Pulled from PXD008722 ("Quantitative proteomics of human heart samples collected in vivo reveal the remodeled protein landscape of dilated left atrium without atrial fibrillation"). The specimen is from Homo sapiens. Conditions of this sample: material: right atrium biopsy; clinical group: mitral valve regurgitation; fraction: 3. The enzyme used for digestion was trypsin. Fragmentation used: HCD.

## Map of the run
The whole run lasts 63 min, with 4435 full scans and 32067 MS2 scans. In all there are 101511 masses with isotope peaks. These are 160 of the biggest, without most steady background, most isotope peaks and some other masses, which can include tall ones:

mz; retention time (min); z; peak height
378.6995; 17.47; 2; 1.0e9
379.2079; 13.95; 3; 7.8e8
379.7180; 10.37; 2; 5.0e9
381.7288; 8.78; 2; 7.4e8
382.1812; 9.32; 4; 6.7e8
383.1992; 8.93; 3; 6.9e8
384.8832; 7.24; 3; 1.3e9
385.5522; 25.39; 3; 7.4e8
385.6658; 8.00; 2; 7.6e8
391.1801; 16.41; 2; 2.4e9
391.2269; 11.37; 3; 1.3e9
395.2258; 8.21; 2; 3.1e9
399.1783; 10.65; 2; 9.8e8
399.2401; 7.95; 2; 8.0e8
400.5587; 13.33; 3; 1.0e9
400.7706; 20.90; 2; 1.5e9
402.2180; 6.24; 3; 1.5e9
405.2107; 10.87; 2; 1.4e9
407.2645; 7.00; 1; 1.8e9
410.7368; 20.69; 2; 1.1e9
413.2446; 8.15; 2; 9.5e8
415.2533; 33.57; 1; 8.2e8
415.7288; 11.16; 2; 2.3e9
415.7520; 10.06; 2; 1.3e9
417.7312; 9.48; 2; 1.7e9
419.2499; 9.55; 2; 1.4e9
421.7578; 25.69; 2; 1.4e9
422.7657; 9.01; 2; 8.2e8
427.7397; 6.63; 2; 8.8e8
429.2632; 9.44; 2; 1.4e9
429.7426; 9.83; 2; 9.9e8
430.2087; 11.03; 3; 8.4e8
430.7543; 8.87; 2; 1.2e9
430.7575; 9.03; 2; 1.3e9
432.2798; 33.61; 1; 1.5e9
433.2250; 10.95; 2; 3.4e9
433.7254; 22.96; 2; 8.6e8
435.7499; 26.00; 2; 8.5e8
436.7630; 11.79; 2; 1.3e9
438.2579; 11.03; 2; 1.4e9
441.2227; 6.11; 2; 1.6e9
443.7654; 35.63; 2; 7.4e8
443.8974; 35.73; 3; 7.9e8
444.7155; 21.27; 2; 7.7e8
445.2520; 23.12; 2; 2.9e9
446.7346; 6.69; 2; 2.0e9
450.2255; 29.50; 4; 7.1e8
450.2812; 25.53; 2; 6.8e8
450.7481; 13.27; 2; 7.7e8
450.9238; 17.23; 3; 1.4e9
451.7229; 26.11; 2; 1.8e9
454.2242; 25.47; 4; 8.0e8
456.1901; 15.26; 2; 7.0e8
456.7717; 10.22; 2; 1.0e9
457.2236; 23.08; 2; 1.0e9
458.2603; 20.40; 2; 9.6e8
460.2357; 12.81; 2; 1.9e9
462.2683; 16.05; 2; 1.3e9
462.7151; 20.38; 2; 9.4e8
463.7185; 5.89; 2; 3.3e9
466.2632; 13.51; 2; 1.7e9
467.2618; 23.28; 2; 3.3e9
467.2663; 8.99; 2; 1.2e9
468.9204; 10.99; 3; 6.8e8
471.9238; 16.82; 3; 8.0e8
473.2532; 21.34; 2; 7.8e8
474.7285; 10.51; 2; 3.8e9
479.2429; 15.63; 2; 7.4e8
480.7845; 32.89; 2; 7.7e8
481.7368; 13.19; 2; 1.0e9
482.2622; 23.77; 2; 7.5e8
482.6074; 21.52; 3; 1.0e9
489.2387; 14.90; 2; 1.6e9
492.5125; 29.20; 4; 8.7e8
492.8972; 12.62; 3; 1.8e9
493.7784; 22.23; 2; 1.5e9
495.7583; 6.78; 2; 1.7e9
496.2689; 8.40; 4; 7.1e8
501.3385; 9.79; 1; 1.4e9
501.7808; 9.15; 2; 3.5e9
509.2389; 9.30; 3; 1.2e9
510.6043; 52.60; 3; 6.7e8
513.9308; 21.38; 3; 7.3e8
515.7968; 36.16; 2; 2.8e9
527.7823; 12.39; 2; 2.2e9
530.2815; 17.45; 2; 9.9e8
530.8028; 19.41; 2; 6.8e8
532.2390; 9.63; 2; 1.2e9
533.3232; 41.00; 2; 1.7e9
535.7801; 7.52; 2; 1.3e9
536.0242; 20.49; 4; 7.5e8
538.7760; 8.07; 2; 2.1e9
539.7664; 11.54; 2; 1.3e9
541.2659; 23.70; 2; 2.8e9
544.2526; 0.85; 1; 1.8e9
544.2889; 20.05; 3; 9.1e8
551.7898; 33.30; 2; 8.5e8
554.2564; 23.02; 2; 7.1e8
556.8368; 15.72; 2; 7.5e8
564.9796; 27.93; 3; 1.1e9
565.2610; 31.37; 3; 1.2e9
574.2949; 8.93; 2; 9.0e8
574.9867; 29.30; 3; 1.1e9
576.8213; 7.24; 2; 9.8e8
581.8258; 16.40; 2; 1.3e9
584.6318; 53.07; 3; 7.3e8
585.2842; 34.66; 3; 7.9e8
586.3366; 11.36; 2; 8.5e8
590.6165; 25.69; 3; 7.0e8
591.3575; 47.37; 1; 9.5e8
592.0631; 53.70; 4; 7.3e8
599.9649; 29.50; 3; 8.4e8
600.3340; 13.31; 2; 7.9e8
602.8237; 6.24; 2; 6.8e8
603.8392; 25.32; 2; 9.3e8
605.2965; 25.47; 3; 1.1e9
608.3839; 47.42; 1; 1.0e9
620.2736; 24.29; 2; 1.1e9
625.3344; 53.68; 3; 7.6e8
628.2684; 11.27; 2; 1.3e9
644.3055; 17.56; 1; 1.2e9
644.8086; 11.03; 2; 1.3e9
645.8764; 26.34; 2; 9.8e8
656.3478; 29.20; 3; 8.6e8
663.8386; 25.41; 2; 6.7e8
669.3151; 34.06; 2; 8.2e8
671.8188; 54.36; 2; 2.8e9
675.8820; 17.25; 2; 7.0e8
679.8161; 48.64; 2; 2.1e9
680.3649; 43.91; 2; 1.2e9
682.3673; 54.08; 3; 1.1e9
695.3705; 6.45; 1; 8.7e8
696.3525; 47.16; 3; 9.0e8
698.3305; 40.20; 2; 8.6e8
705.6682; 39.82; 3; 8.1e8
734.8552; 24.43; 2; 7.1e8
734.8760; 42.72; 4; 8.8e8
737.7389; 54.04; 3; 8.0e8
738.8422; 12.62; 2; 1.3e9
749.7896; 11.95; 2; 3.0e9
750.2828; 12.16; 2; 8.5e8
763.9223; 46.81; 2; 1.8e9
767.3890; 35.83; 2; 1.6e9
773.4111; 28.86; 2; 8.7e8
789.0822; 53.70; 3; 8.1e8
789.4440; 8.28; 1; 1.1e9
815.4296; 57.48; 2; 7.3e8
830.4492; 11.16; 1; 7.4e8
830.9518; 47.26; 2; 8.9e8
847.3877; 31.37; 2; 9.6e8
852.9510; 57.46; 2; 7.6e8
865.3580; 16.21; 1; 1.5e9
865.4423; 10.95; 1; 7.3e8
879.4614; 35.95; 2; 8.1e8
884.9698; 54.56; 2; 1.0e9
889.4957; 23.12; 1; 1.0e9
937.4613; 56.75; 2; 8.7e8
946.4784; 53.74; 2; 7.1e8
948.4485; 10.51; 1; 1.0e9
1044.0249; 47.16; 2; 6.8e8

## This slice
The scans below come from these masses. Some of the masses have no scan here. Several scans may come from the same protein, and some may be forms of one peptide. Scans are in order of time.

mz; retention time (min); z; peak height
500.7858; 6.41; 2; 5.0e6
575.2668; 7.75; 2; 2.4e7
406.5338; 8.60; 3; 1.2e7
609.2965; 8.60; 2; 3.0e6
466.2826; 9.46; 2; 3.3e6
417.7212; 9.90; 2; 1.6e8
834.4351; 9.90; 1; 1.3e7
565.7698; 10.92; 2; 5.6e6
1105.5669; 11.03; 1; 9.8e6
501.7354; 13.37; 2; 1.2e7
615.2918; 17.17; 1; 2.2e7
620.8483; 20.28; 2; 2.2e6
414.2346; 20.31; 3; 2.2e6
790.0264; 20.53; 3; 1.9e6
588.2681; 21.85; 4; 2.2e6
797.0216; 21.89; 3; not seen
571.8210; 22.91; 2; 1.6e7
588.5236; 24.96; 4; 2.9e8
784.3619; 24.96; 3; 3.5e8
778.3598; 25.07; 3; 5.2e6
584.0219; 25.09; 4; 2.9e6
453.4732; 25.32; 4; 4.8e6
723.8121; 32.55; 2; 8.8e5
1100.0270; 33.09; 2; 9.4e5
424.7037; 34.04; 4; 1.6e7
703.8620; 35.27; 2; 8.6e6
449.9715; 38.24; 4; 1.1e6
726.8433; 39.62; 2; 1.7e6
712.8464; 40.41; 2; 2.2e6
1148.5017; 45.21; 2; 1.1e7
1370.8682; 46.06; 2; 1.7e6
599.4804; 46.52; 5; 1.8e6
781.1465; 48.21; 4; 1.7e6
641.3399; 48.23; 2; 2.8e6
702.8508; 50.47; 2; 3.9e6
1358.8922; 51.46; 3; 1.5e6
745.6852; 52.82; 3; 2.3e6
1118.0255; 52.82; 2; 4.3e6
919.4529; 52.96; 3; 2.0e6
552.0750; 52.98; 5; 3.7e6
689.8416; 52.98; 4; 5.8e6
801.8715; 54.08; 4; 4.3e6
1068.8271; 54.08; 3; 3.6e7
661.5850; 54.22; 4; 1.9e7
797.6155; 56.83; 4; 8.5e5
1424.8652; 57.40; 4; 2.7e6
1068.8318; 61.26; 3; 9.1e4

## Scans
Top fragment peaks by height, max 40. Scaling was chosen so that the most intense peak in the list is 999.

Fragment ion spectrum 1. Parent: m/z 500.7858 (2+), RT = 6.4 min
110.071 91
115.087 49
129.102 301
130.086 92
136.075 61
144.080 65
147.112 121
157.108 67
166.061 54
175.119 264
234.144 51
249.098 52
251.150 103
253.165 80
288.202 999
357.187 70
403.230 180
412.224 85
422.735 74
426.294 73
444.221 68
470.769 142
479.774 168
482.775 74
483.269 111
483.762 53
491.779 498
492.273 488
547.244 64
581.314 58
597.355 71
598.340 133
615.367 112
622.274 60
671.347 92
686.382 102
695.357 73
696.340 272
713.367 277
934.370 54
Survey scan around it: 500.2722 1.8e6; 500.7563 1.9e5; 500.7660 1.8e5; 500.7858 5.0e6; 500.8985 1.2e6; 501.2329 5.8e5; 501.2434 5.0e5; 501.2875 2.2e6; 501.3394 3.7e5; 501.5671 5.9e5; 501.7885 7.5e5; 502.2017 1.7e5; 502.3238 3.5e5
ID: IRRGDDLR (prob. 45%) or LRRGDDLR (prob. 45%)
These differ only by I and L, which have the same mass.
Annotated peaks for the leading candidate: 157.11 y1-H2O; 175.12 y1; 253.17 b2-NH3; 288.20 y2; 357.19 b6²⁺; 403.23 y3; 426.29 b3; 491.78 precursor-H2O²⁺; 492.27 precursor-NH3²⁺; 581.31 b5-NH3; 598.34 b5; 695.36 b6-H2O; 696.34 b6-NH3; 713.37 b6

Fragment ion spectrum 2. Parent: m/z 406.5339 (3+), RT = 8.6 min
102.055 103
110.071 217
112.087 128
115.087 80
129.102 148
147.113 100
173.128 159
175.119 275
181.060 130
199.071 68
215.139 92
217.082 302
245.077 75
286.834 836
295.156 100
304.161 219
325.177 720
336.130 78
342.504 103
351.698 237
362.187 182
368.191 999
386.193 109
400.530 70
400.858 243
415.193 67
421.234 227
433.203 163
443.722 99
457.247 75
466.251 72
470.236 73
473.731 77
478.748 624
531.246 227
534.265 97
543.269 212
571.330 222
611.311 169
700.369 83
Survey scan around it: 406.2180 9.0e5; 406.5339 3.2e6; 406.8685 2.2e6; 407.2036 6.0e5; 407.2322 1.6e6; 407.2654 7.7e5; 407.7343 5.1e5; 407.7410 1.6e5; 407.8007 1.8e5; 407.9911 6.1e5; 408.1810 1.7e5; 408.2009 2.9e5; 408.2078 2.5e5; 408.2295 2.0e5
ID: DEDRLREER (prob. 99%)
Annotated peaks: 102.06 immonium E; 112.09 immonium R-NH3; 175.12 y1; 217.08 a2; 245.08 b2; 286.83 y6³⁺; 295.16 y4²⁺; 304.16 y2; 325.18 y7³⁺; 351.70 y5²⁺; 368.19 y8³⁺; 400.53 precursor-H2O³⁺; 400.86 precursor-NH3³⁺; 415.19 y3-H2O; 421.23 y6-NH3²⁺; 433.20 y3; 478.75 y7-NH3²⁺; 543.27 y8-NH3²⁺

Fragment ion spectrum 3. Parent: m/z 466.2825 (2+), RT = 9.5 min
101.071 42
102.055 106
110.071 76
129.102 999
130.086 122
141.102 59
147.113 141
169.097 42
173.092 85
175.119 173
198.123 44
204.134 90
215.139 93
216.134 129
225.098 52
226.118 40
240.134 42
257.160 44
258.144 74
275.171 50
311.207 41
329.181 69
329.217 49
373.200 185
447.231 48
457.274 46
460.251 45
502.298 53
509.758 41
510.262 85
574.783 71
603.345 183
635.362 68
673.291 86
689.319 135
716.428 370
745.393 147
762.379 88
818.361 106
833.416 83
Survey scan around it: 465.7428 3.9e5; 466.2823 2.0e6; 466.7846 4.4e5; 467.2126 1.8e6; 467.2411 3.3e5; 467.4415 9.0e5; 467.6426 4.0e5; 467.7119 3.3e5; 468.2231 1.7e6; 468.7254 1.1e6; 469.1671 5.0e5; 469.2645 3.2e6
ID: SKLTNLQK (prob. 99%)
Annotated peaks: 101.07 immonium Q; 129.10 y1-H2O; 130.09 y1-NH3; 147.11 y1; 198.12 b2-H2O; 216.13 b2; 257.16 y2-H2O; 258.14 y2-NH3; 275.17 y2; 311.21 b3-H2O; 329.18 LTN internal; 329.22 b3; 457.27 precursor-H2O²⁺; 502.30 y4; 603.35 y5; 716.43 y6

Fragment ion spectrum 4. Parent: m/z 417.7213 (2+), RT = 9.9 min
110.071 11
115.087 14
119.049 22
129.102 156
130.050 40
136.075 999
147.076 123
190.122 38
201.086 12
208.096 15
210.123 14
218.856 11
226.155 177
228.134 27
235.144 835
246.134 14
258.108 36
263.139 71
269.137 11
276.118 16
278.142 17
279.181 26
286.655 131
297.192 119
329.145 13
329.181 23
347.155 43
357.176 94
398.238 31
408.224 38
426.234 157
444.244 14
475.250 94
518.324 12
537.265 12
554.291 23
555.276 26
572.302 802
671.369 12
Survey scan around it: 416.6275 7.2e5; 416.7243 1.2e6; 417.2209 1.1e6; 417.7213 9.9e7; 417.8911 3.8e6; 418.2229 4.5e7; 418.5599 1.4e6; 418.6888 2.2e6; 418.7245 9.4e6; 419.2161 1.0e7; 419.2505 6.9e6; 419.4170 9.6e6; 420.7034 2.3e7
ID: YVPKAEQ (prob. 99%)
Annotated peaks: 130.05 y1-NH3; 136.08 immonium Y; 147.08 y1; 201.09 AE internal; 226.16 PK internal; 235.14 a2; 258.11 y2-H2O; 263.14 b2; 276.12 y2; 278.14 y5-NH3²⁺; 286.66 y5²⁺; 297.19 PKA internal; 329.15 y3-H2O; 329.18 KAE internal; 347.16 y3; 426.23 PKAE internal; 475.25 y4; 554.29 y5-H2O; 555.28 y5-NH3; 572.30 y5; 671.37 y6

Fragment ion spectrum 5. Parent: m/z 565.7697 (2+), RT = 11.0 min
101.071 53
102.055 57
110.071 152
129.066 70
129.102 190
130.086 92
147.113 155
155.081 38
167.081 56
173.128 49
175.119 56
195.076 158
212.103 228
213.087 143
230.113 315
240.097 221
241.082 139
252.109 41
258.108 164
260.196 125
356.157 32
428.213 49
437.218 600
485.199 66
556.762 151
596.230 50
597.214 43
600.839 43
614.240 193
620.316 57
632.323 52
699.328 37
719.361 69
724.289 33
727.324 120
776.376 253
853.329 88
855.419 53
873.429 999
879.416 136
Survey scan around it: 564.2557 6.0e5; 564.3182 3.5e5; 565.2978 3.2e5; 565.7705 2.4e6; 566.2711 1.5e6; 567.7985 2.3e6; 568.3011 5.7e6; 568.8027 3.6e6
ID: QEPGSNEEIK (prob. 99%)
Annotated peaks: 101.07 a1; 102.06 immonium E; 129.10 y1-H2O; 130.09 y1-NH3; 147.11 y1; 155.08 PG internal; 230.11 a2; 240.10 b2-H2O; 241.08 b2-NH3; 258.11 b2; 260.20 y2; 356.16 PGSN internal; 428.21 y8-H2O²⁺; 437.22 y8²⁺; 485.20 PGSNE internal; 556.76 precursor-H2O²⁺; 596.23 b6-NH3; 614.24 PGSNEE internal; 632.32 y5; 719.36 y6; 724.29 b7-H2O; 776.38 y7; 853.33 b8-H2O; 855.42 y8-H2O; 873.43 y8

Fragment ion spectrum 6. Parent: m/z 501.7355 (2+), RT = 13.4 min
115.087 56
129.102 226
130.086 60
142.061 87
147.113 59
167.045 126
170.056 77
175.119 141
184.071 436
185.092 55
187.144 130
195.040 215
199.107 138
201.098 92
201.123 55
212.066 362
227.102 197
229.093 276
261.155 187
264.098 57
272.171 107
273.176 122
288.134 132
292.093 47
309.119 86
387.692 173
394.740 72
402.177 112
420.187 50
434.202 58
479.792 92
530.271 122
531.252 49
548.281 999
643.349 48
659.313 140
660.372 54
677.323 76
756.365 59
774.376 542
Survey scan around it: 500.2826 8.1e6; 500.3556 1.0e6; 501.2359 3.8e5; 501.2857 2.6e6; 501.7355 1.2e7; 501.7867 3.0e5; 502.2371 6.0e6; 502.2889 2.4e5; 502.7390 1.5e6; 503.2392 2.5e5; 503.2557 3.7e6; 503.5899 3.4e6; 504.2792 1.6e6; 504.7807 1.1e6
ID: NNPEPW(kyn)NK (prob. 90%)
Annotated peaks: 129.10 y1-H2O; 130.09 y1-NH3; 147.11 y1; 199.11 PE-CO internal; 201.10 a2; 212.07 b2-NH3; 227.10 PE internal; 229.09 b2; 261.16 y2; 288.13 PW(kyn) internal; 309.12 b3-NH3; 387.69 y6²⁺; 402.18 PW(kyn)N internal; 434.20 y3-NH3; 530.27 y4-H2O; 531.25 y4-NH3; 548.28 y4; 659.31 y5-H2O; 677.32 y5; 756.37 y6-H2O; 774.38 y6

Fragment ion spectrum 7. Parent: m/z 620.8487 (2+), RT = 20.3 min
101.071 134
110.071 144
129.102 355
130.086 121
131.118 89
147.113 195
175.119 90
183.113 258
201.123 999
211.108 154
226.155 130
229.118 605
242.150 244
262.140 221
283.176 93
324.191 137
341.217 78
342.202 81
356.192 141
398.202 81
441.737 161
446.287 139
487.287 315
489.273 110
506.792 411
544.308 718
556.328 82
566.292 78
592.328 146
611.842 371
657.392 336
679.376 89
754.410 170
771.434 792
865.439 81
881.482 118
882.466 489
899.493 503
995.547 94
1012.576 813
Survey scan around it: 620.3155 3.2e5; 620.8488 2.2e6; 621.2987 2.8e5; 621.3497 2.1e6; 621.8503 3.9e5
ID: EVLQNLGPKDK (prob. 99%)
Annotated peaks: 101.07 immonium Q; 129.10 y1-H2O; 130.09 y1-NH3; 147.11 y1; 201.12 a2; 211.11 b2-H2O; 226.16 PK internal; 229.12 b2; 242.15 LQ internal; 262.14 y2; 283.18 GPK internal; 324.19 b3-H2O; 341.22 VLQ internal; 342.20 b3; 356.19 LQN internal; 398.20 GPKD internal; 441.74 y8-NH3²⁺; 487.29 y4; 506.79 y9²⁺; 544.31 y5; 556.33 y10²⁺; 566.29 b5-H2O; 611.84 precursor-H2O²⁺; 657.39 y6; 679.38 b6-H2O; 754.41 b7; 771.43 y7; 881.48 y8-H2O; 882.47 y8-NH3; 899.49 y8; 995.55 y9-NH3; 1012.58 y9

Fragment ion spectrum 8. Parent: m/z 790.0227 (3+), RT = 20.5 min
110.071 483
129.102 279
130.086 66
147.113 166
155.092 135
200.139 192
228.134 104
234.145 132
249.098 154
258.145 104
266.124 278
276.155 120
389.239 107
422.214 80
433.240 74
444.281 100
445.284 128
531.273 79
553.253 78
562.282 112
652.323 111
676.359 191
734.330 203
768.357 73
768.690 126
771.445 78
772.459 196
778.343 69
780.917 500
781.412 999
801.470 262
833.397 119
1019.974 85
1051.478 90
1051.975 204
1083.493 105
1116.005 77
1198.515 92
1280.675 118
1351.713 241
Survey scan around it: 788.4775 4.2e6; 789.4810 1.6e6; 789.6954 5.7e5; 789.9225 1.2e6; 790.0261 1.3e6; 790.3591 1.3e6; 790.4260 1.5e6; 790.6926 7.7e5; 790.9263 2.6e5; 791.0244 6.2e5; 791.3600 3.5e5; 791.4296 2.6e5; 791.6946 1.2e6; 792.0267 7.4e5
ID: HQGVMVGM(ox)GQ(deam)KDSYVGDEAQSK (prob. 90%)
Annotated peaks: 110.07 immonium H; 129.10 y1-H2O; 130.09 y1-NH3; 147.11 y1; 234.15 y2; 249.10 b2-NH3; 266.12 b2; 422.21 b4; 433.24 y4; 553.25 b5; 562.28 y5; 652.32 b6; 734.33 y7; 768.69 precursor-CH4SO³⁺; 833.40 y8; 1019.97 y20-CH4SO²⁺; 1051.98 y20²⁺; 1083.49 y10; 1116.01 y21²⁺; 1198.52 y11

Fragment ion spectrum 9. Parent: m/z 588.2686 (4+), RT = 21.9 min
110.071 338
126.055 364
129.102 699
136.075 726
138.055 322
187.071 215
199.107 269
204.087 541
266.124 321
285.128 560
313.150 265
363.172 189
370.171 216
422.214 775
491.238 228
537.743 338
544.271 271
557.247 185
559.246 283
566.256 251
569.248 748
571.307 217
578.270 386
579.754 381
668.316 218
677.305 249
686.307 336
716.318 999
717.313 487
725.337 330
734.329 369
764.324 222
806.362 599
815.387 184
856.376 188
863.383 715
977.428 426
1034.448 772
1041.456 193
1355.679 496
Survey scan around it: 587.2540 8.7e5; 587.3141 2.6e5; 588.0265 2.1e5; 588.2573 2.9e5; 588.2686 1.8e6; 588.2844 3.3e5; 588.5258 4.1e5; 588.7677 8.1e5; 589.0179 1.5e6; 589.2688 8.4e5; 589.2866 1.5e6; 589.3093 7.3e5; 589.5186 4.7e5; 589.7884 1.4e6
ID: no confident match

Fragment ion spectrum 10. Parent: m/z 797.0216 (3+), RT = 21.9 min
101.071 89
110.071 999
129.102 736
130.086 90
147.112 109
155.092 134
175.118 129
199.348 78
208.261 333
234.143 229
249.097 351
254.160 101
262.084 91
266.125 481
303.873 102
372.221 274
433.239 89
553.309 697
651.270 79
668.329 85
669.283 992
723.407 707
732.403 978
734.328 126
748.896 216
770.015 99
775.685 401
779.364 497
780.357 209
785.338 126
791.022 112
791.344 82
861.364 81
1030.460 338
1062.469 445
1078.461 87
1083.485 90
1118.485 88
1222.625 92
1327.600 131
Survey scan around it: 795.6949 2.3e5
ID: HQGVM(ox)VGMGQKDSYVGDEAQSK with a sodium ion in place of a proton (+21.982 Da); the site is not settled (prob. 35%) or HQGVMVGM(ox)GQKDSYVGDEAQSK plus a sodium ion in place of a proton (+21.982 Da), site not determined (prob. 5%)
The peaks do not settle the modification site.
Annotated peaks for the leading candidate: 101.07 immonium Q; 110.07 immonium H; 129.10 y1-H2O; 130.09 y1-NH3; 147.11 y1; 234.14 y2; 249.10 b2-NH3; 266.13 b2; 433.24 y4; 734.33 y7; 775.69 precursor-CH4SO³⁺; 791.02 precursor-H2O³⁺; 791.34 precursor-NH3³⁺; 861.36 y16²⁺; 1062.47 y20²⁺; 1078.46 b20²⁺; 1083.49 y10

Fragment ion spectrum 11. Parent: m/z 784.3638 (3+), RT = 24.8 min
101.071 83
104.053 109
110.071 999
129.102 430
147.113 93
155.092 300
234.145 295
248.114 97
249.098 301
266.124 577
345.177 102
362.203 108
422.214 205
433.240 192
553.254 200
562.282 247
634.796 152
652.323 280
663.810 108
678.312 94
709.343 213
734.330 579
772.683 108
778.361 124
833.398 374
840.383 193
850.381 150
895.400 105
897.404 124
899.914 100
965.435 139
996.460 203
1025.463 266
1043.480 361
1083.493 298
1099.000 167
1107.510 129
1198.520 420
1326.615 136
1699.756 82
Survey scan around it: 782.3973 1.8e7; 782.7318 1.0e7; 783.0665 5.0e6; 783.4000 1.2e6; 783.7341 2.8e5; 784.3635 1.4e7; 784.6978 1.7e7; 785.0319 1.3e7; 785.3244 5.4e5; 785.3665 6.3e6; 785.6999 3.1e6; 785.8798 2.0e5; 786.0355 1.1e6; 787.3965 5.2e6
Against scan 8, this peptide measures about 16.98 Da lighter. The peaks in common include scan 8's y1, y2, y4, y5, y7, y8, y10 and y11. Shifted by that mass, divided by the ion's charge: that scan's y20²⁺ to 1043.48, y21²⁺ to 1107.51.
ID: HQGVMVGMGQKDSYVGDEAQSK (prob. 99%)
Annotated peaks: 101.07 immonium Q; 104.05 immonium M; 110.07 immonium H; 129.10 y1-H2O; 147.11 y1; 234.15 y2; 248.11 b2-H2O; 249.10 b2-NH3; 266.12 b2; 345.18 y3-NH3; 362.20 y3; 422.21 b4; 433.24 y4; 553.25 b5; 562.28 y5; 634.80 b12²⁺; 652.32 b6; 663.81 y12²⁺; 678.31 b13²⁺; 709.34 b7; 734.33 y7; 778.36 precursor-H2O³⁺; 833.40 y8; 840.38 b8; 850.38 y16²⁺; 895.40 b17²⁺; 897.40 b9; 899.91 y17²⁺; 965.44 y18²⁺; 996.46 y9; 1025.46 b10; 1043.48 y20²⁺; 1083.49 y10; 1099.00 y21-NH3²⁺; 1107.51 y21²⁺; 1198.52 y11; 1326.62 y12; 1699.76 y16

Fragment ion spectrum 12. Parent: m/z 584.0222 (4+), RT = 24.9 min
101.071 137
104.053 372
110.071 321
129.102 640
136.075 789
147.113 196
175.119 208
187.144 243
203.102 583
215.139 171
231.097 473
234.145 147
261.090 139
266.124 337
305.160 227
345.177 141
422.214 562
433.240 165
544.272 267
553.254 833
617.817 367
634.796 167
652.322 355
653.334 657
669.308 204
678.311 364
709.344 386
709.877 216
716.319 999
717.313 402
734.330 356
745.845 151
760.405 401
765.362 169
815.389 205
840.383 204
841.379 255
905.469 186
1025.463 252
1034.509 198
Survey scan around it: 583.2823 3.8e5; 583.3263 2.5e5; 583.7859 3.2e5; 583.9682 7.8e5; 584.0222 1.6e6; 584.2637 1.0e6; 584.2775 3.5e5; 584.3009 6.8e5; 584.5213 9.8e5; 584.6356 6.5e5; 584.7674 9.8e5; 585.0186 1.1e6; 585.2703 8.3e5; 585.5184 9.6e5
Against scan 11, the neutral mass is about 18.01 Da lighter. Shared peaks include that scan's b7, b8, b10, b12²⁺, b13²⁺, y1, y2 and y4. Shifted by that mass, divided by the ion's charge: that scan's y7 to 716.32, y8 to 815.39, y16²⁺ to 841.38.
ID: HQGVMVGMGQKDSYVGD(-h2o)EAQSK (prob. 60%) or HQGVMVGMGQKDSYVGDE(-h2o)AQSK (prob. 30%)
The peaks do not settle the modification site.
Annotated peaks for the leading candidate: 101.07 immonium Q; 104.05 immonium M; 110.07 immonium H; 129.10 y1-H2O; 136.08 immonium Y; 147.11 y1; 234.15 y2; 266.12 b2; 345.18 y3-NH3; 422.21 b4; 433.24 y4; 544.27 y5-H2O; 553.25 b5; 634.80 b12²⁺; 652.32 b6; 669.31 b13-H2O²⁺; 678.31 b13²⁺; 709.34 b7; 716.32 y7; 815.39 y8; 840.38 b8; 841.38 y16²⁺; 1025.46 b10

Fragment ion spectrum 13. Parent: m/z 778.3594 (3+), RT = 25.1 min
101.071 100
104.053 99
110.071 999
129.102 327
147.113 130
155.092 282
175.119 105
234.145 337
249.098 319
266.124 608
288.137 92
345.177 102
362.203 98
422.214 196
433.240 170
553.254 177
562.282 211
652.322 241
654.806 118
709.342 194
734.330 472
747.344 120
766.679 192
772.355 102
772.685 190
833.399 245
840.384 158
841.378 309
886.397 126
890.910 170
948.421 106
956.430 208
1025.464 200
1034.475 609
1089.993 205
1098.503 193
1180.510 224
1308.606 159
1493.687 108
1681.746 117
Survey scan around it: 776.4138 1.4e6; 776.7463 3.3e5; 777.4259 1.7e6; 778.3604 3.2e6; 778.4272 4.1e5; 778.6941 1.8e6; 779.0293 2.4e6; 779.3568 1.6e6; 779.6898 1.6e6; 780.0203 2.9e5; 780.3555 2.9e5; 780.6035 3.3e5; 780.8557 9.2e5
Compared with scan 11, the neutral mass is about 18.01 Da lighter. Shared peaks include scan 11's b10, y1, y2, y3, y4, y5, y7 and y8. Shifted by that mass, divided by the ion's charge: that scan's b17²⁺ to 886.40, y11 to 1180.51, y12 to 1308.61, y12²⁺ to 654.81, y16 to 1681.75.
ID: HQGVMVGMGQKD(-h2o)SYVGDEAQSK (prob. 70%) or HQGVMVGMGQKDS(-h2o)YVGDEAQSK (prob. 15%)
The peaks do not settle the modification site.
Annotated peaks for the leading candidate: 101.07 immonium Q; 104.05 immonium M; 110.07 immonium H; 129.10 y1-H2O; 147.11 y1; 234.15 y2; 249.10 b2-NH3; 266.12 b2; 288.14 GVM internal; 345.18 y3-NH3; 362.20 y3; 422.21 b4; 433.24 y4; 553.25 b5; 562.28 y5; 652.32 b6; 654.81 y12²⁺; 709.34 b7; 734.33 y7; 747.34 y14²⁺; 772.36 precursor-H2O³⁺; 772.69 precursor-NH3³⁺; 833.40 y8; 840.38 b8; 841.38 y16²⁺; 886.40 b17²⁺; 890.91 y17²⁺; 956.43 y18²⁺; 1025.46 b10; 1034.48 y20²⁺; 1089.99 y21-NH3²⁺; 1098.50 y21²⁺; 1180.51 y11; 1308.61 y12; 1493.69 y14; 1681.75 y16

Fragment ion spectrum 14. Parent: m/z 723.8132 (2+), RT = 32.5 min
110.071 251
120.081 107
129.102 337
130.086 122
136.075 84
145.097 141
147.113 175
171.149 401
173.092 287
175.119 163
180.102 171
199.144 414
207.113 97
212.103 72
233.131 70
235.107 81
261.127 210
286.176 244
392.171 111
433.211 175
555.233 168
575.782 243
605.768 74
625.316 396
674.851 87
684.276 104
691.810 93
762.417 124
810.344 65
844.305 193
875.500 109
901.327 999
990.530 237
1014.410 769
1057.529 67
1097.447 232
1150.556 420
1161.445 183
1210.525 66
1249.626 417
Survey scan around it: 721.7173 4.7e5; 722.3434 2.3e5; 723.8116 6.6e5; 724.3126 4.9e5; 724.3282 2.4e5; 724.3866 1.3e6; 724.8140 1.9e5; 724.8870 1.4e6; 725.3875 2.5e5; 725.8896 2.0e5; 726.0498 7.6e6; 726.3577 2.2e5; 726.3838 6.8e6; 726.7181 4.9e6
ID: TALM(ox)LGC(cam)EYGC(cam)R (prob. 99%)
Annotated peaks: 136.08 immonium Y; 145.10 a2; 173.09 b2; 175.12 y1; 233.13 LM(ox)-CO internal; 261.13 LM(ox) internal; 286.18 b3; 392.17 y3; 433.21 b4; 555.23 y4; 684.28 y5; 691.81 precursor-CH4SO²⁺; 844.31 y6; 901.33 y7; 1014.41 y8; 1097.45 y9-CH4SO; 1161.45 y9; 1210.53 y10-CH4SO

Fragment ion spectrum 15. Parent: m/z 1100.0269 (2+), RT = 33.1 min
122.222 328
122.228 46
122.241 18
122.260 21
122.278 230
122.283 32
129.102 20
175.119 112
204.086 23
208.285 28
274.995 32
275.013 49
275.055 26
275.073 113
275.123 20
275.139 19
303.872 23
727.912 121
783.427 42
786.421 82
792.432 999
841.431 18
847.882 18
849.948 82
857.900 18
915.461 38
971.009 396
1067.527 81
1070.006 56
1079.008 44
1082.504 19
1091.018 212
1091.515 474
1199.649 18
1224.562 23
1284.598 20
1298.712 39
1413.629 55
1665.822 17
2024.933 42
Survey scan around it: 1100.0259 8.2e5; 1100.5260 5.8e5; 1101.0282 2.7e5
ID: C(pyrocam)DLEDERVVGKEQGQNLAR (prob. 75%)
Annotated peaks: 175.12 y1; 727.91 y13²⁺; 783.43 y14-H2O²⁺; 786.42 y7; 792.43 y14²⁺; 841.43 y15-NH3²⁺; 849.95 y15²⁺; 915.46 y8; 971.01 y17²⁺; 1091.02 precursor-H2O²⁺; 1091.52 precursor-NH3²⁺; 1199.65 y11; 1284.60 b11; 1298.71 y12; 1413.63 b12; 2024.93 b18

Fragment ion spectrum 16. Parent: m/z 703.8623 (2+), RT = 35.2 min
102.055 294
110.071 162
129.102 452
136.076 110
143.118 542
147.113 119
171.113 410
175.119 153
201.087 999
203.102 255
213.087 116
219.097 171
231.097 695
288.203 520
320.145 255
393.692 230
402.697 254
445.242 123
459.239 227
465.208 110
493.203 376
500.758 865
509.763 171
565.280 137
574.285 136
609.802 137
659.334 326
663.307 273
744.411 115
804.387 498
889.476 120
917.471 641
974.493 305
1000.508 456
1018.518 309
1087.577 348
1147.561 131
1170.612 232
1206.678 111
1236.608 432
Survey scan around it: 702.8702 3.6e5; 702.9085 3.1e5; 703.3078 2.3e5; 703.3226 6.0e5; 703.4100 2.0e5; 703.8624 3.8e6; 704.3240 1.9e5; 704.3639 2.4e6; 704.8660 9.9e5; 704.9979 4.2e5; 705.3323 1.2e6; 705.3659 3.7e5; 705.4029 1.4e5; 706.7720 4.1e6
ID: VAPEEHPTLLTEA (prob. 99%)
Annotated peaks: 102.06 immonium E; 110.07 immonium H; 143.12 a2; 171.11 b2; 201.09 y2-H2O; 219.10 y2; 320.15 y3; 465.21 EHPT internal; 493.20 PEEH internal; 609.80 y11-H2O²⁺; 659.33 b12²⁺; 663.31 b6; 744.41 y7; 974.49 b9; 1087.58 b10; 1170.61 b11-H2O; 1236.61 y11

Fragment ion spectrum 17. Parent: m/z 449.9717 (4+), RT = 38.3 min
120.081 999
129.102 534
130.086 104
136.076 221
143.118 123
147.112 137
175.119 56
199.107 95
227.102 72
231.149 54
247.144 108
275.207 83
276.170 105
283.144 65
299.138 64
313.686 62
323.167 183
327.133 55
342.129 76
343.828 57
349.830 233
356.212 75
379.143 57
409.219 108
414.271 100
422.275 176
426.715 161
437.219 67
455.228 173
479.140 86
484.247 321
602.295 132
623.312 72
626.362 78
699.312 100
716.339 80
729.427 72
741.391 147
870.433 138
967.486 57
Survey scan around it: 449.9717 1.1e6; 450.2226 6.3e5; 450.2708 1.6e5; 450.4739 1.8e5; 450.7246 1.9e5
ID: KYYFNNPEDGFFKK (prob. 99%)
Annotated peaks: 120.08 immonium F; 129.10 y1-H2O; 130.09 y1-NH3; 136.08 immonium Y; 147.11 y1; 199.11 PE-CO internal; 227.10 PE internal; 275.21 y2; 276.17 FK internal; 299.14 YY-CO internal; 313.69 y5²⁺; 323.17 y8³⁺; 327.13 YY internal; 342.13 PED internal; 422.28 y3; 426.72 y7-H2O²⁺; 437.22 b3-H2O; 455.23 b3; 484.25 y8²⁺; 602.30 b4; 626.36 y5; 699.31 b5-NH3; 716.34 b5; 741.39 y6; 870.43 y7; 967.49 y8

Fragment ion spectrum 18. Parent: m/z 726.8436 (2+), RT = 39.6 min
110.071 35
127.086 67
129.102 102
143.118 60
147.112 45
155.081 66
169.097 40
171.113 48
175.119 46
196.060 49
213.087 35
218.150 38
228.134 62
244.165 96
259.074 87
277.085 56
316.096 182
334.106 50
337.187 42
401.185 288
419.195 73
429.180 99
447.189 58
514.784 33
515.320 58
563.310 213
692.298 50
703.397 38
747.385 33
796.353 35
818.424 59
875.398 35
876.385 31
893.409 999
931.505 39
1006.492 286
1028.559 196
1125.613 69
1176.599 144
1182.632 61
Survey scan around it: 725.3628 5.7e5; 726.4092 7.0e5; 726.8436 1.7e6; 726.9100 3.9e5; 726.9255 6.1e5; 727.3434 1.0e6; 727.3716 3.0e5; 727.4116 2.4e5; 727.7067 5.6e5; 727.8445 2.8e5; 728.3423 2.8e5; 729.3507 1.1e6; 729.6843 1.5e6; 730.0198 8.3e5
ID: EM(ox)GIIPSW(diox)GGTTR (prob. 80%)
Annotated peaks: 143.12 GI-CO internal; 171.11 GI internal; 175.12 y1; 213.09 b2-CH4SO; 259.07 b2-H2O; 277.09 b2; 316.10 b3-H2O; 334.11 b3; 419.20 a4; 429.18 b4-H2O; 447.19 b4; 692.30 y6-NH3; 796.35 y7; 875.40 y8-H2O; 876.39 y8-NH3; 893.41 y8; 1006.49 y9; 1176.60 y11

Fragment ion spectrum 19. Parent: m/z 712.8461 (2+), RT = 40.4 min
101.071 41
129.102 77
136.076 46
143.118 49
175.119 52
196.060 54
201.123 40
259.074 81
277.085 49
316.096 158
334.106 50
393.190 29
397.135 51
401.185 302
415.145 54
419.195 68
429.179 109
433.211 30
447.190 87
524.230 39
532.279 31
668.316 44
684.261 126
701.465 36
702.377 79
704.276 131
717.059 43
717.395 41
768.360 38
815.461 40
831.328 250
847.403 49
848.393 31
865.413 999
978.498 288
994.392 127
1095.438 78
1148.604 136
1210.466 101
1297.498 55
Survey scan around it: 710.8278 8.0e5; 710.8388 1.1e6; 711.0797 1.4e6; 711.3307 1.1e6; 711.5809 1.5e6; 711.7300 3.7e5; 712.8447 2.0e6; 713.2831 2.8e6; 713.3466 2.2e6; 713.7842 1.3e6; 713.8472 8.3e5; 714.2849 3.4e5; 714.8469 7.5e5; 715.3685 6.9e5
ID: EM(ox)GIIPSW(kyn)GGTTR (prob. 80%)
Annotated peaks: 175.12 y1; 259.07 b2-H2O; 277.09 b2; 316.10 b3-H2O; 334.11 b3; 419.20 a4; 429.18 b4-H2O; 433.21 y8²⁺; 447.19 b4; 768.36 y7; 847.40 y8-H2O; 848.39 y8-NH3; 865.41 y8; 978.50 y9; 1148.60 y11

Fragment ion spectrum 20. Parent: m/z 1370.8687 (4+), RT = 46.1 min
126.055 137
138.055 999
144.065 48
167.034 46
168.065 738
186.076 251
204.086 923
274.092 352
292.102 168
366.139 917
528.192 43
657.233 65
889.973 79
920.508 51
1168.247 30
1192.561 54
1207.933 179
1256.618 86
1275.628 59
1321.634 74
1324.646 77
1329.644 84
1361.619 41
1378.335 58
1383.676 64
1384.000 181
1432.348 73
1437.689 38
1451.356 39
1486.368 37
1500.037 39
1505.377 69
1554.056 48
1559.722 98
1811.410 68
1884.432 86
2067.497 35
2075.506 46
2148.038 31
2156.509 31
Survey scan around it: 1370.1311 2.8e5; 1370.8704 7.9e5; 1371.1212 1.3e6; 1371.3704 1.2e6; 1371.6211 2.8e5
ID: no confident match

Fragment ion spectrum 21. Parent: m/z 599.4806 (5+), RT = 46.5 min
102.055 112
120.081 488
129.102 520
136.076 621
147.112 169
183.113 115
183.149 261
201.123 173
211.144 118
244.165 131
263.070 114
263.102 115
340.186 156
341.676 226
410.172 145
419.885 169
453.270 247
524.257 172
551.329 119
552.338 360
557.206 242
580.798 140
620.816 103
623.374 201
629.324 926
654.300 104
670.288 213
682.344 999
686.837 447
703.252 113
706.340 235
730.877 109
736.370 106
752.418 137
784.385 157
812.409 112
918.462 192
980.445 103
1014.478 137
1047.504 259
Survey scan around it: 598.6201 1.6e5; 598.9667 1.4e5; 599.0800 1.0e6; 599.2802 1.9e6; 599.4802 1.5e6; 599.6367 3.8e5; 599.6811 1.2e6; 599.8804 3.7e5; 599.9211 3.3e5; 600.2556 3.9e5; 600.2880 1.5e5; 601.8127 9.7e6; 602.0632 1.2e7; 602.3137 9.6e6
ID: FDFM(ox)LYAKPC(cam)C(cam)AVDPIENEEDRKK as its M+2 isotope (prob. 99%)
Annotated peaks: 102.06 immonium E; 120.08 immonium F; 129.10 y1-H2O; 136.08 immonium Y; 147.11 y1; 183.15 PI-CO internal; 211.14 PI internal; 263.10 b2; 340.19 PIE internal; 410.17 b3; 419.89 y10³⁺; 524.26 y8²⁺; 557.21 b4; 580.80 y9²⁺; 620.82 y10-NH3²⁺; 629.32 y10²⁺; 670.29 b5; 686.84 y11²⁺; 703.25 PC(cam)C(cam)AVD internal; 736.37 y12²⁺; 918.46 y7; 980.45 y16²⁺; 1014.48 b8-H2O; 1047.50 y8

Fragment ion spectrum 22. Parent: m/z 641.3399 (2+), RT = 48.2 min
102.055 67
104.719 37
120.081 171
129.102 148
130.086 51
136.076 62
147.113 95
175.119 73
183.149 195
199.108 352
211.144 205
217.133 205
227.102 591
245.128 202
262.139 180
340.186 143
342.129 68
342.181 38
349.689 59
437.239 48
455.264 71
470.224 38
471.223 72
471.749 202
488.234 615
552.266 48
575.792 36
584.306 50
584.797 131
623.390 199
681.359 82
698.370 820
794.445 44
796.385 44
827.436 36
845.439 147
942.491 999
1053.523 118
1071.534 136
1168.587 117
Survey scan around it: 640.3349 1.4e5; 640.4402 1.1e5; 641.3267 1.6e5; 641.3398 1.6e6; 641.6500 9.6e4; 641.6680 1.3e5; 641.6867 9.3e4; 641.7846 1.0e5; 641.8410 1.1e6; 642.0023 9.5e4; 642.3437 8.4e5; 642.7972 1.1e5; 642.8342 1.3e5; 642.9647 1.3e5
ID: IPEPFPLPEDK (prob. 99%)
Annotated peaks: 102.06 immonium E; 120.08 immonium F; 129.10 y1-H2O; 130.09 y1-NH3; 147.11 y1; 183.15 a2; 199.11 PE-CO internal; 211.14 b2; 217.13 PF-CO internal; 227.10 PE internal; 245.13 PF internal; 262.14 y2; 340.19 b3; 342.13 PED internal; 342.18 PFP internal; 349.69 y6²⁺; 437.24 b4; 455.26 PFPL internal; 470.22 y4-H2O; 471.22 PEPF internal; 471.75 y8²⁺; 488.23 y4; 552.27 PLPED internal; 575.79 y10-H2O²⁺; 584.31 b5; 584.80 y10²⁺; 681.36 b6; 698.37 y6; 794.45 b7; 827.44 y7-H2O; 845.44 y7; 942.49 y8; 1053.52 y9-H2O; 1071.53 y9; 1168.59 y10

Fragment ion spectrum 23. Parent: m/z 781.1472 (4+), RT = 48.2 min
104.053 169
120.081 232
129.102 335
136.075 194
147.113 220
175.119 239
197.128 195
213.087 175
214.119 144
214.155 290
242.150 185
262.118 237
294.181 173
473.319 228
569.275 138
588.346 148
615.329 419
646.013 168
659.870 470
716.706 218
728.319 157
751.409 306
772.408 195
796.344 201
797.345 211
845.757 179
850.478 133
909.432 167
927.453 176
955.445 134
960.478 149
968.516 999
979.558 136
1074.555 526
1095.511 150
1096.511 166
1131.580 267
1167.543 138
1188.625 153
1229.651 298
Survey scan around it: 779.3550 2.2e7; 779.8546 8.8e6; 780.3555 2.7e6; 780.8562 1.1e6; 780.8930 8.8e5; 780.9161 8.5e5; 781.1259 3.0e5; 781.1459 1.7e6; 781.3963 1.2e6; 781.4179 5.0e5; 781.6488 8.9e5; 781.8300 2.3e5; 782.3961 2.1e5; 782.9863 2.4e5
ID: QLVNMC(cam)INPDPEKRPDVTYVYDVAKR as its M+1 isotope (prob. 90%)
Annotated peaks: 104.05 immonium M; 136.08 immonium Y; 175.12 y1; 213.09 PD internal; 214.12 VN internal; 214.16 a2; 242.15 b2; 473.32 y4; 569.28 b5-NH3; 588.35 y5; 646.01 y16³⁺; 716.71 y18³⁺; 728.32 b6-H2O; 751.41 y6; 845.76 y21³⁺; 850.48 y7; 927.45 y23³⁺; 955.45 b8-H2O; 960.48 y24³⁺; 968.52 y16²⁺; 1074.56 y18²⁺; 1131.58 y19²⁺

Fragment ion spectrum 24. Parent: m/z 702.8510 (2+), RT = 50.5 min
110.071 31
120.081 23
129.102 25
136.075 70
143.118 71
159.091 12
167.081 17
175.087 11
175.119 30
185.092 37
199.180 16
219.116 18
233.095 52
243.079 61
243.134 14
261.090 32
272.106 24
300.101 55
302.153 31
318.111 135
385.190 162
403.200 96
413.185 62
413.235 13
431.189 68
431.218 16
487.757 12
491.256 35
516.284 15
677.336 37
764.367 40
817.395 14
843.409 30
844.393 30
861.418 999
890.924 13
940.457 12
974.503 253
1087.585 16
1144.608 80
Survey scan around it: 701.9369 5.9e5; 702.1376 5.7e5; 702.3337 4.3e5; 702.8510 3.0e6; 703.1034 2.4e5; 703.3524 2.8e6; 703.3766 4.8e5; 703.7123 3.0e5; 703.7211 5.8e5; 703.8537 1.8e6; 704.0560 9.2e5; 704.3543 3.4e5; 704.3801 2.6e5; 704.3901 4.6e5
ID: EMGIIPSWGGTTR (prob. 99%)
Annotated peaks: 159.09 immonium W; 167.08 PS-H2O internal; 175.12 y1; 185.09 PS internal; 233.10 a2; 243.08 b2-H2O; 261.09 b2; 300.10 b3-H2O; 302.15 MGI internal; 318.11 b3; 413.19 b4-H2O; 431.22 y8²⁺; 487.76 y9²⁺; 491.26 y5; 677.34 y6; 764.37 y7; 843.41 y8-H2O; 844.39 y8-NH3; 861.42 y8; 974.50 y9; 1087.59 y10; 1144.61 y11

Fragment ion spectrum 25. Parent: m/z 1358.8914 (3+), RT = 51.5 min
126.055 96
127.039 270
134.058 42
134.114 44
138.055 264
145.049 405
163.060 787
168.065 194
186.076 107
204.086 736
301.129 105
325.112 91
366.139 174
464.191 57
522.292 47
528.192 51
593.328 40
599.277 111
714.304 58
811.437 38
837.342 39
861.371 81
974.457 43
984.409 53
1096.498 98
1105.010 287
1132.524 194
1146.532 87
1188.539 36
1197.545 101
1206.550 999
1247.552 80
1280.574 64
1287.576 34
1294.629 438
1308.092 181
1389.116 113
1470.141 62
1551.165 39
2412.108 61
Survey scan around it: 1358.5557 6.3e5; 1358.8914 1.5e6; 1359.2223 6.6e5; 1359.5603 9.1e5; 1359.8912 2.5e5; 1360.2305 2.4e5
ID: YHYN(HexNAc2Hex9)GTLLDGTLFDSSYSR as its M+1 isotope (prob. 90%)
Annotated peaks: 138.06 oxonium HexNAc fragment; 168.07 oxonium HexNAc-2H2O; 186.08 oxonium HexNAc-H2O; 204.09 oxonium HexNAc; 301.13 b2; 366.14 oxonium HexHexNAc; 464.19 b3; 528.19 oxonium Hex2HexNAc; 599.28 y5; 714.30 y6; 861.37 y7; 974.46 y8; 1105.01 Y0²⁺; 1132.52 y10; 1206.55 Y1²⁺; 1247.55 y11; 1308.09 Y2²⁺; 1389.12 Y3²⁺; 1470.14 Y4²⁺; 1551.17 Y5²⁺; 2412.11 Y1

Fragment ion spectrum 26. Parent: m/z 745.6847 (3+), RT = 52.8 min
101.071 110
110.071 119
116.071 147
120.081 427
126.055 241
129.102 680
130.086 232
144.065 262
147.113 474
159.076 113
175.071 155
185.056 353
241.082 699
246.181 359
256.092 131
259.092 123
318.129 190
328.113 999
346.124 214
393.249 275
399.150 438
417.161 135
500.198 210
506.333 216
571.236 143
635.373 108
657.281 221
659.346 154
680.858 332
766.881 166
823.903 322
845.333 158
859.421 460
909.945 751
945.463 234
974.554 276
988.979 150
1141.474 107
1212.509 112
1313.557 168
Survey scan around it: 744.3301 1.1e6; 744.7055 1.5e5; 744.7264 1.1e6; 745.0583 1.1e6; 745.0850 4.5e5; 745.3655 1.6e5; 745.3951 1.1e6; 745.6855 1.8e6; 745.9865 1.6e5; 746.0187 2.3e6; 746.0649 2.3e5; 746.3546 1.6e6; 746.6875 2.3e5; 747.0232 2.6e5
ID: (ac)-TDSATANGDDRDPEIELFVK (prob. 99%)
Annotated peaks: 116.07 a1; 120.08 immonium F; 129.10 y1-H2O; 130.09 y1-NH3; 144.07 b1; 147.11 y1; 159.08 SA internal; 241.08 b2-H2O; 246.18 y2; 259.09 b2; 318.13 a3; 328.11 b3-H2O; 346.12 b3; 393.25 y3; 399.15 b4-H2O; 417.16 b4; 500.20 b5-H2O; 506.33 y4; 571.24 b6-H2O; 635.37 y5; 680.86 y11²⁺; 766.88 y13²⁺; 823.90 y14²⁺; 859.42 y15²⁺; 909.95 y16²⁺; 945.46 y17²⁺; 974.55 y8; 988.98 y18²⁺

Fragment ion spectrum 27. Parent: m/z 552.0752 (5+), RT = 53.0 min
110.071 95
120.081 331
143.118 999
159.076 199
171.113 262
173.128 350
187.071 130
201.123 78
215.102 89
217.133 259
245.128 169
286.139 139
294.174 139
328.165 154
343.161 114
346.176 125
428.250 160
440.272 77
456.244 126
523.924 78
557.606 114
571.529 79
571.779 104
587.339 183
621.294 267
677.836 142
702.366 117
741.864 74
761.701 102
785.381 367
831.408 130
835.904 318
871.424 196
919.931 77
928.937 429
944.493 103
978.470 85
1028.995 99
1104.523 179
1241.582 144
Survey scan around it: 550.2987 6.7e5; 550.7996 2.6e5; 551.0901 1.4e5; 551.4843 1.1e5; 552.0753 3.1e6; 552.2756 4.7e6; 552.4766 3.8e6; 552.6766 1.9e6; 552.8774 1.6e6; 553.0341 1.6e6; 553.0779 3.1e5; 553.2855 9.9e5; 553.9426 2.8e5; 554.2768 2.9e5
ID: GLDGIPFTVDATSQIHC(cam)IEDFHRK (prob. 99%)
Annotated peaks: 110.07 immonium H; 120.08 immonium F; 143.12 a2; 159.08 DA-CO internal; 171.11 b2; 173.13 TV-CO internal; 187.07 DA internal; 201.12 TV internal; 215.10 VD internal; 217.13 PF-CO internal; 245.13 PF internal; 286.14 b3; 294.17 y4²⁺; 328.17 PFT-H2O internal; 343.16 b4; 346.18 PFT internal; 428.25 a5; 440.27 y3; 456.24 b5; 523.92 y12³⁺; 557.61 y13³⁺; 587.34 y4; 621.29 y9²⁺; 677.84 y10²⁺; 702.37 y5; 741.86 y11²⁺; 785.38 y12²⁺; 831.41 y6; 835.90 y13²⁺; 871.42 y14²⁺; 919.93 y15-H2O²⁺; 928.94 y15²⁺; 944.49 y7; 978.47 y16²⁺; 1029.00 y17²⁺; 1104.52 y8; 1241.58 y9

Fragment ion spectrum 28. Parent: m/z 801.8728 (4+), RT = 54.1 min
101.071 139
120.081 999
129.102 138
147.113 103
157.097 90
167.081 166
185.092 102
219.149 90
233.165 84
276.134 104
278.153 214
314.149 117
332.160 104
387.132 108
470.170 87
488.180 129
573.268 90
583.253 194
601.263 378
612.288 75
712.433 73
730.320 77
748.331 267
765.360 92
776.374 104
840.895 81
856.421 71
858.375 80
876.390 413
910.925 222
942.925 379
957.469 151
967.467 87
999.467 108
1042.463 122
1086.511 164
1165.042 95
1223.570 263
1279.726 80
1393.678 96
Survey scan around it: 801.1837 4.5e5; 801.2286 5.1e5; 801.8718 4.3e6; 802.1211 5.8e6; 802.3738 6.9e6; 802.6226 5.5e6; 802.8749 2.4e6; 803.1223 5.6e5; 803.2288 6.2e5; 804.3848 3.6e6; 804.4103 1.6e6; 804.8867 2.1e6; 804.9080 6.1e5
ID: C(cam)PETLFQPSFIGM(ox)ESAGIHETTYNSIMK (prob. 99%)
Annotated peaks: 101.07 immonium Q; 120.08 immonium F; 129.10 y1-H2O; 147.11 y1; 157.10 PS-CO internal; 167.08 PS-H2O internal; 185.09 PS internal; 276.13 FQ internal; 278.15 y2; 314.15 PSF-H2O internal; 332.16 PSF internal; 387.13 b3; 470.17 b4-H2O; 488.18 b4; 573.27 a5; 583.25 b5-H2O; 601.26 b5; 612.29 y10²⁺; 730.32 b6-H2O; 748.33 b6; 776.37 y14²⁺; 840.90 y15²⁺; 856.42 y7; 858.38 b7-H2O; 876.39 b7; 910.93 y17-CH4SO²⁺; 942.93 y17²⁺; 957.47 y8; 967.47 y18-CH4SO²⁺; 999.47 y18²⁺; 1042.46 b9-H2O; 1086.51 y9; 1165.04 y21²⁺; 1223.57 y10; 1393.68 y12

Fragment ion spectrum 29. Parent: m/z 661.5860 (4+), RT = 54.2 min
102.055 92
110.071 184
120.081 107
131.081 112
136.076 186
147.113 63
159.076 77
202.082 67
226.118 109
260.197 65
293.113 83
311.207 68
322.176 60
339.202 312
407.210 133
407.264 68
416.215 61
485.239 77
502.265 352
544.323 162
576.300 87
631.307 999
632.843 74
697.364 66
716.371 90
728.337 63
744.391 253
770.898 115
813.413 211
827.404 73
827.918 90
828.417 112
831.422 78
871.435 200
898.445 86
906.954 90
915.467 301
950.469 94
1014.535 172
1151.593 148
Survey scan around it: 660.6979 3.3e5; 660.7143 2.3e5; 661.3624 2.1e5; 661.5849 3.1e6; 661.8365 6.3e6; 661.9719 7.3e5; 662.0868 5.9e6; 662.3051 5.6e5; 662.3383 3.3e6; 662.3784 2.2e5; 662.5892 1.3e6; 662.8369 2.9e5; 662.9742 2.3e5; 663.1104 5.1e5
ID: unassigned

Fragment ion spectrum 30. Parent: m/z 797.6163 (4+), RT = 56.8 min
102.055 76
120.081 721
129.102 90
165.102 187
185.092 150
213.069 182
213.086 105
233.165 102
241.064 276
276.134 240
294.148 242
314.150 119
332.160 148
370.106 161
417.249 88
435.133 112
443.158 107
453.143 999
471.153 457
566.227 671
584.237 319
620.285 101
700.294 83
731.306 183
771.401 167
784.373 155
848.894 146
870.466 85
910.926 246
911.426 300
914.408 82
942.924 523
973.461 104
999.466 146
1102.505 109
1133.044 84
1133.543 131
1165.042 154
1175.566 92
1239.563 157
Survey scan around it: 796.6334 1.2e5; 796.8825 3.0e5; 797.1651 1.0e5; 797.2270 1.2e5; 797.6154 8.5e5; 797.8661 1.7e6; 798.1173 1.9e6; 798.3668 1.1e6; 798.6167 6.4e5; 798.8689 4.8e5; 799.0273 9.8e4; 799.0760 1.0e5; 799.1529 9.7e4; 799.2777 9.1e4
Compared with scan 28, the neutral mass is about 17.03 Da lighter. Recurring here: that scan's y17²⁺, y18²⁺ and y21²⁺. Moved by the same mass: that scan's b3 to 370.11, b4 to 471.15, b5 to 584.24, b6 to 731.31.
ID: C(pyrocam)PETLFQPSFIGMESAGIHETTYNSIM(ox)K (prob. 75%)
Annotated peaks: 102.06 immonium E; 120.08 immonium F; 129.10 y1-H2O; 185.09 PS internal; 213.07 a2; 241.06 b2; 276.13 FQ internal; 294.15 y2; 314.15 PSF-H2O internal; 332.16 PSF internal; 370.11 b3; 443.16 a4; 453.14 b4-H2O; 471.15 b4; 566.23 b5-H2O; 584.24 b5; 620.29 y10²⁺; 731.31 b6; 784.37 y14²⁺; 848.89 y15²⁺; 910.93 y17-CH4SO²⁺; 911.43 y17-CH4SO²⁺+i; 914.41 y16²⁺; 942.92 y17²⁺; 973.46 y8; 999.47 y18²⁺; 1102.51 y9; 1133.04 y21-CH4SO²⁺; 1133.54 y21-CH4SO²⁺+i; 1165.04 y21²⁺; 1175.57 y10-CH4SO; 1239.56 y10

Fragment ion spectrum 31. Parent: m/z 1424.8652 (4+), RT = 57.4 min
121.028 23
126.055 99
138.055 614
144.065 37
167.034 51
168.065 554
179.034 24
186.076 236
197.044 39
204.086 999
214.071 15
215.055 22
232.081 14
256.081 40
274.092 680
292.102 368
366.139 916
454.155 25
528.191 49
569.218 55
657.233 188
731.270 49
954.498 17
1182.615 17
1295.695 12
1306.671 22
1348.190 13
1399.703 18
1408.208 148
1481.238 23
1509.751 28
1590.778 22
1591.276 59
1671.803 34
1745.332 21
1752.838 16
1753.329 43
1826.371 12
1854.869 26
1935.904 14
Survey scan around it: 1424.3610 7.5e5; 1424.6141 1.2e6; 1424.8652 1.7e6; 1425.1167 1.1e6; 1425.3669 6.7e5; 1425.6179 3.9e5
ID: unknown

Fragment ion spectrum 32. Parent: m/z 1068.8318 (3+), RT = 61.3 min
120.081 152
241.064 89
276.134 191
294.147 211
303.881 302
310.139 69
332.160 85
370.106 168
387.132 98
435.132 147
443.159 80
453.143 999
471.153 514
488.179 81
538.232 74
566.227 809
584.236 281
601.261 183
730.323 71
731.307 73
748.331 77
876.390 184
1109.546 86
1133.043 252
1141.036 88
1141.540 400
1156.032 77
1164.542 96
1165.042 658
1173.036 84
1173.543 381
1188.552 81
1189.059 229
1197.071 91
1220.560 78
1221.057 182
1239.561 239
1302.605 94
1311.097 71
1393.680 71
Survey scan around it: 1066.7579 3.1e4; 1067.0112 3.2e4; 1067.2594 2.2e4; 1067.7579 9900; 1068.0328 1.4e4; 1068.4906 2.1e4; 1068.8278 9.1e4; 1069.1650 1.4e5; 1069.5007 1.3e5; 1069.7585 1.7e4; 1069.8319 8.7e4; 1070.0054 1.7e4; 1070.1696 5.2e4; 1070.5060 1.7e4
ID: C(cam)PETLFQPSFIGMESAGIHETTYNSIM(ox)K (prob. 40%)
Annotated peaks: 120.08 immonium F; 294.15 y2; 332.16 PSF internal; 387.13 b3; 488.18 b4; 601.26 b5; 730.32 b6-H2O; 748.33 b6; 876.39 b7; 1133.04 y21-CH4SO²⁺; 1156.03 y21-H2O²⁺; 1165.04 y21²⁺; 1220.56 y22-NH3²⁺; 1221.06 y22-NH3²⁺+i; 1239.56 y10; 1302.61 y23²⁺

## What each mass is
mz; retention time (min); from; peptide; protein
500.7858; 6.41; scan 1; IRRGDDLR (I or L uncertain); EPN1 (or a close relative)
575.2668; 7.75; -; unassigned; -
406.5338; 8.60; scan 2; DEDRLREER; EPN1
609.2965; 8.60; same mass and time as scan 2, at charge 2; DEDRLREER; EPN1
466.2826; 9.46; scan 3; SKLTNLQK; MYCBP2
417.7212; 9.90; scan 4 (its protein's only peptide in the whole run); YVPKAEQ; SMPX (rests on one peptide)
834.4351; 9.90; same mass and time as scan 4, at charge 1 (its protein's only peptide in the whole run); YVPKAEQ; SMPX (rests on one peptide)
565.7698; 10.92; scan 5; QEPGSNEEIK; GPX4
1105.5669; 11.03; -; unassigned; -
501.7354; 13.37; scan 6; NNPEPW(kyn)NK; NDUFA4
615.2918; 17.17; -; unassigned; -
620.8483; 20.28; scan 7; EVLQNLGPKDK; DPYSL3
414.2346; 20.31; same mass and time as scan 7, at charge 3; EVLQNLGPKDK; DPYSL3
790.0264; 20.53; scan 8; HQGVMVGM(ox)GQ(deam)KDSYVGDEAQSK; ACTA1 (or a close relative)
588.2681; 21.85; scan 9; unassigned; -
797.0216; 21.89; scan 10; HQGVM(ox)VGMGQKDSYVGDEAQSK with a sodium ion in place of a proton (+21.982 Da); the site is not settled (only a guess); ACTA1 (or a close relative), if the peptide is right
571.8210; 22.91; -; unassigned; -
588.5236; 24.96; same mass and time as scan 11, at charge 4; HQGVMVGMGQKDSYVGDEAQSK; ACTA1 (or a close relative)
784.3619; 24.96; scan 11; HQGVMVGMGQKDSYVGDEAQSK; ACTA1 (or a close relative)
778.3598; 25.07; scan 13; HQGVMVGMGQKD(-h2o)SYVGDEAQSK (site uncertain); ACTA1 (or a close relative)
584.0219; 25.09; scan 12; HQGVMVGMGQKDSYVGD(-h2o)EAQSK (site uncertain); ACTA1 (or a close relative)
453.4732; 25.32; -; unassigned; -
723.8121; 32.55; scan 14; TALM(ox)LGC(cam)EYGC(cam)R; UACA
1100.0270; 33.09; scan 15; C(pyrocam)DLEDERVVGKEQGQNLAR (uncertain); RAP1A (or a close relative), if the peptide is right
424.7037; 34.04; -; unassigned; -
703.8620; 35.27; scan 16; VAPEEHPTLLTEA; ACTA1 (or a close relative)
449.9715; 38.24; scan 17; KYYFNNPEDGFFKK; EMC3
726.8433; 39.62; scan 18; EM(ox)GIIPSW(diox)GGTTR (uncertain); ECHDC1, if the peptide is right
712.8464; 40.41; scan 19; EM(ox)GIIPSW(kyn)GGTTR (uncertain); ECHDC1, if the peptide is right
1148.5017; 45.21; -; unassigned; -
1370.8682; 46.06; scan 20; unassigned; -
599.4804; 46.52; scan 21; FDFM(ox)LYAKPC(cam)C(cam)AVDPIENEEDRKK as its M+2 isotope; UBR4
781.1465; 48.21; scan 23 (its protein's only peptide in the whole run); QLVNMC(cam)INPDPEKRPDVTYVYDVAKR as its M+1 isotope; NEK7 (rests on one peptide)
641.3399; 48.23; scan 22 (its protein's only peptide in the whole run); IPEPFPLPEDK; ART3 (rests on one peptide)
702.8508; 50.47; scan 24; EMGIIPSWGGTTR; ECHDC1
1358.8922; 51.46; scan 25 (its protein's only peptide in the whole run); YHYN(HexNAc2Hex9)GTLLDGTLFDSSYSR as its M+1 isotope; FKBP9 (rests on one peptide)
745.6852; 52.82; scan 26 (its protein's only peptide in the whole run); (ac)-TDSATANGDDRDPEIELFVK; CLIC5 (rests on one peptide)
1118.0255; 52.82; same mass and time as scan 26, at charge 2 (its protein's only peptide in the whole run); (ac)-TDSATANGDDRDPEIELFVK; CLIC5 (rests on one peptide)
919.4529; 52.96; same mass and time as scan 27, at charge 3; GLDGIPFTVDATSQIHC(cam)IEDFHRK; TRIP6
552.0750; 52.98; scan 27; GLDGIPFTVDATSQIHC(cam)IEDFHRK; TRIP6
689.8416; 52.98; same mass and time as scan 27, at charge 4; GLDGIPFTVDATSQIHC(cam)IEDFHRK; TRIP6
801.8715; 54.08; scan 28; C(cam)PETLFQPSFIGM(ox)ESAGIHETTYNSIMK; ACTA1 (or a close relative)
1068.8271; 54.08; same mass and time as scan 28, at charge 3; C(cam)PETLFQPSFIGM(ox)ESAGIHETTYNSIMK; ACTA1 (or a close relative)
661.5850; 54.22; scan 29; unassigned; -
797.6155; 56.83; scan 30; C(pyrocam)PETLFQPSFIGMESAGIHETTYNSIM(ox)K (uncertain); ACTA1 (or a close relative), if the peptide is right
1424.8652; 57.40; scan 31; unassigned; -
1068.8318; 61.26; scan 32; C(cam)PETLFQPSFIGMESAGIHETTYNSIM(ox)K (only a guess); ACTA1 (or a close relative), if the peptide is right

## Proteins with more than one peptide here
- Scans 1 and 2: 2 peptides of Epsin-1 (EPN1, Q9Y6I3). These scans cover residues 136-144 and 230-237 of its 576 residues. 1 of the peptides could also come from a close relative.
- Scans 8, 11, 12, 13, 16 and 28: 3 peptides of Actin, alpha skeletal muscle (ACTA1, P68133). These scans cover residues 42-63, 98-110 and 259-286 of its 377 residues. Each could also come from a close relative. Scans 10, 30 and 32 may belong here too.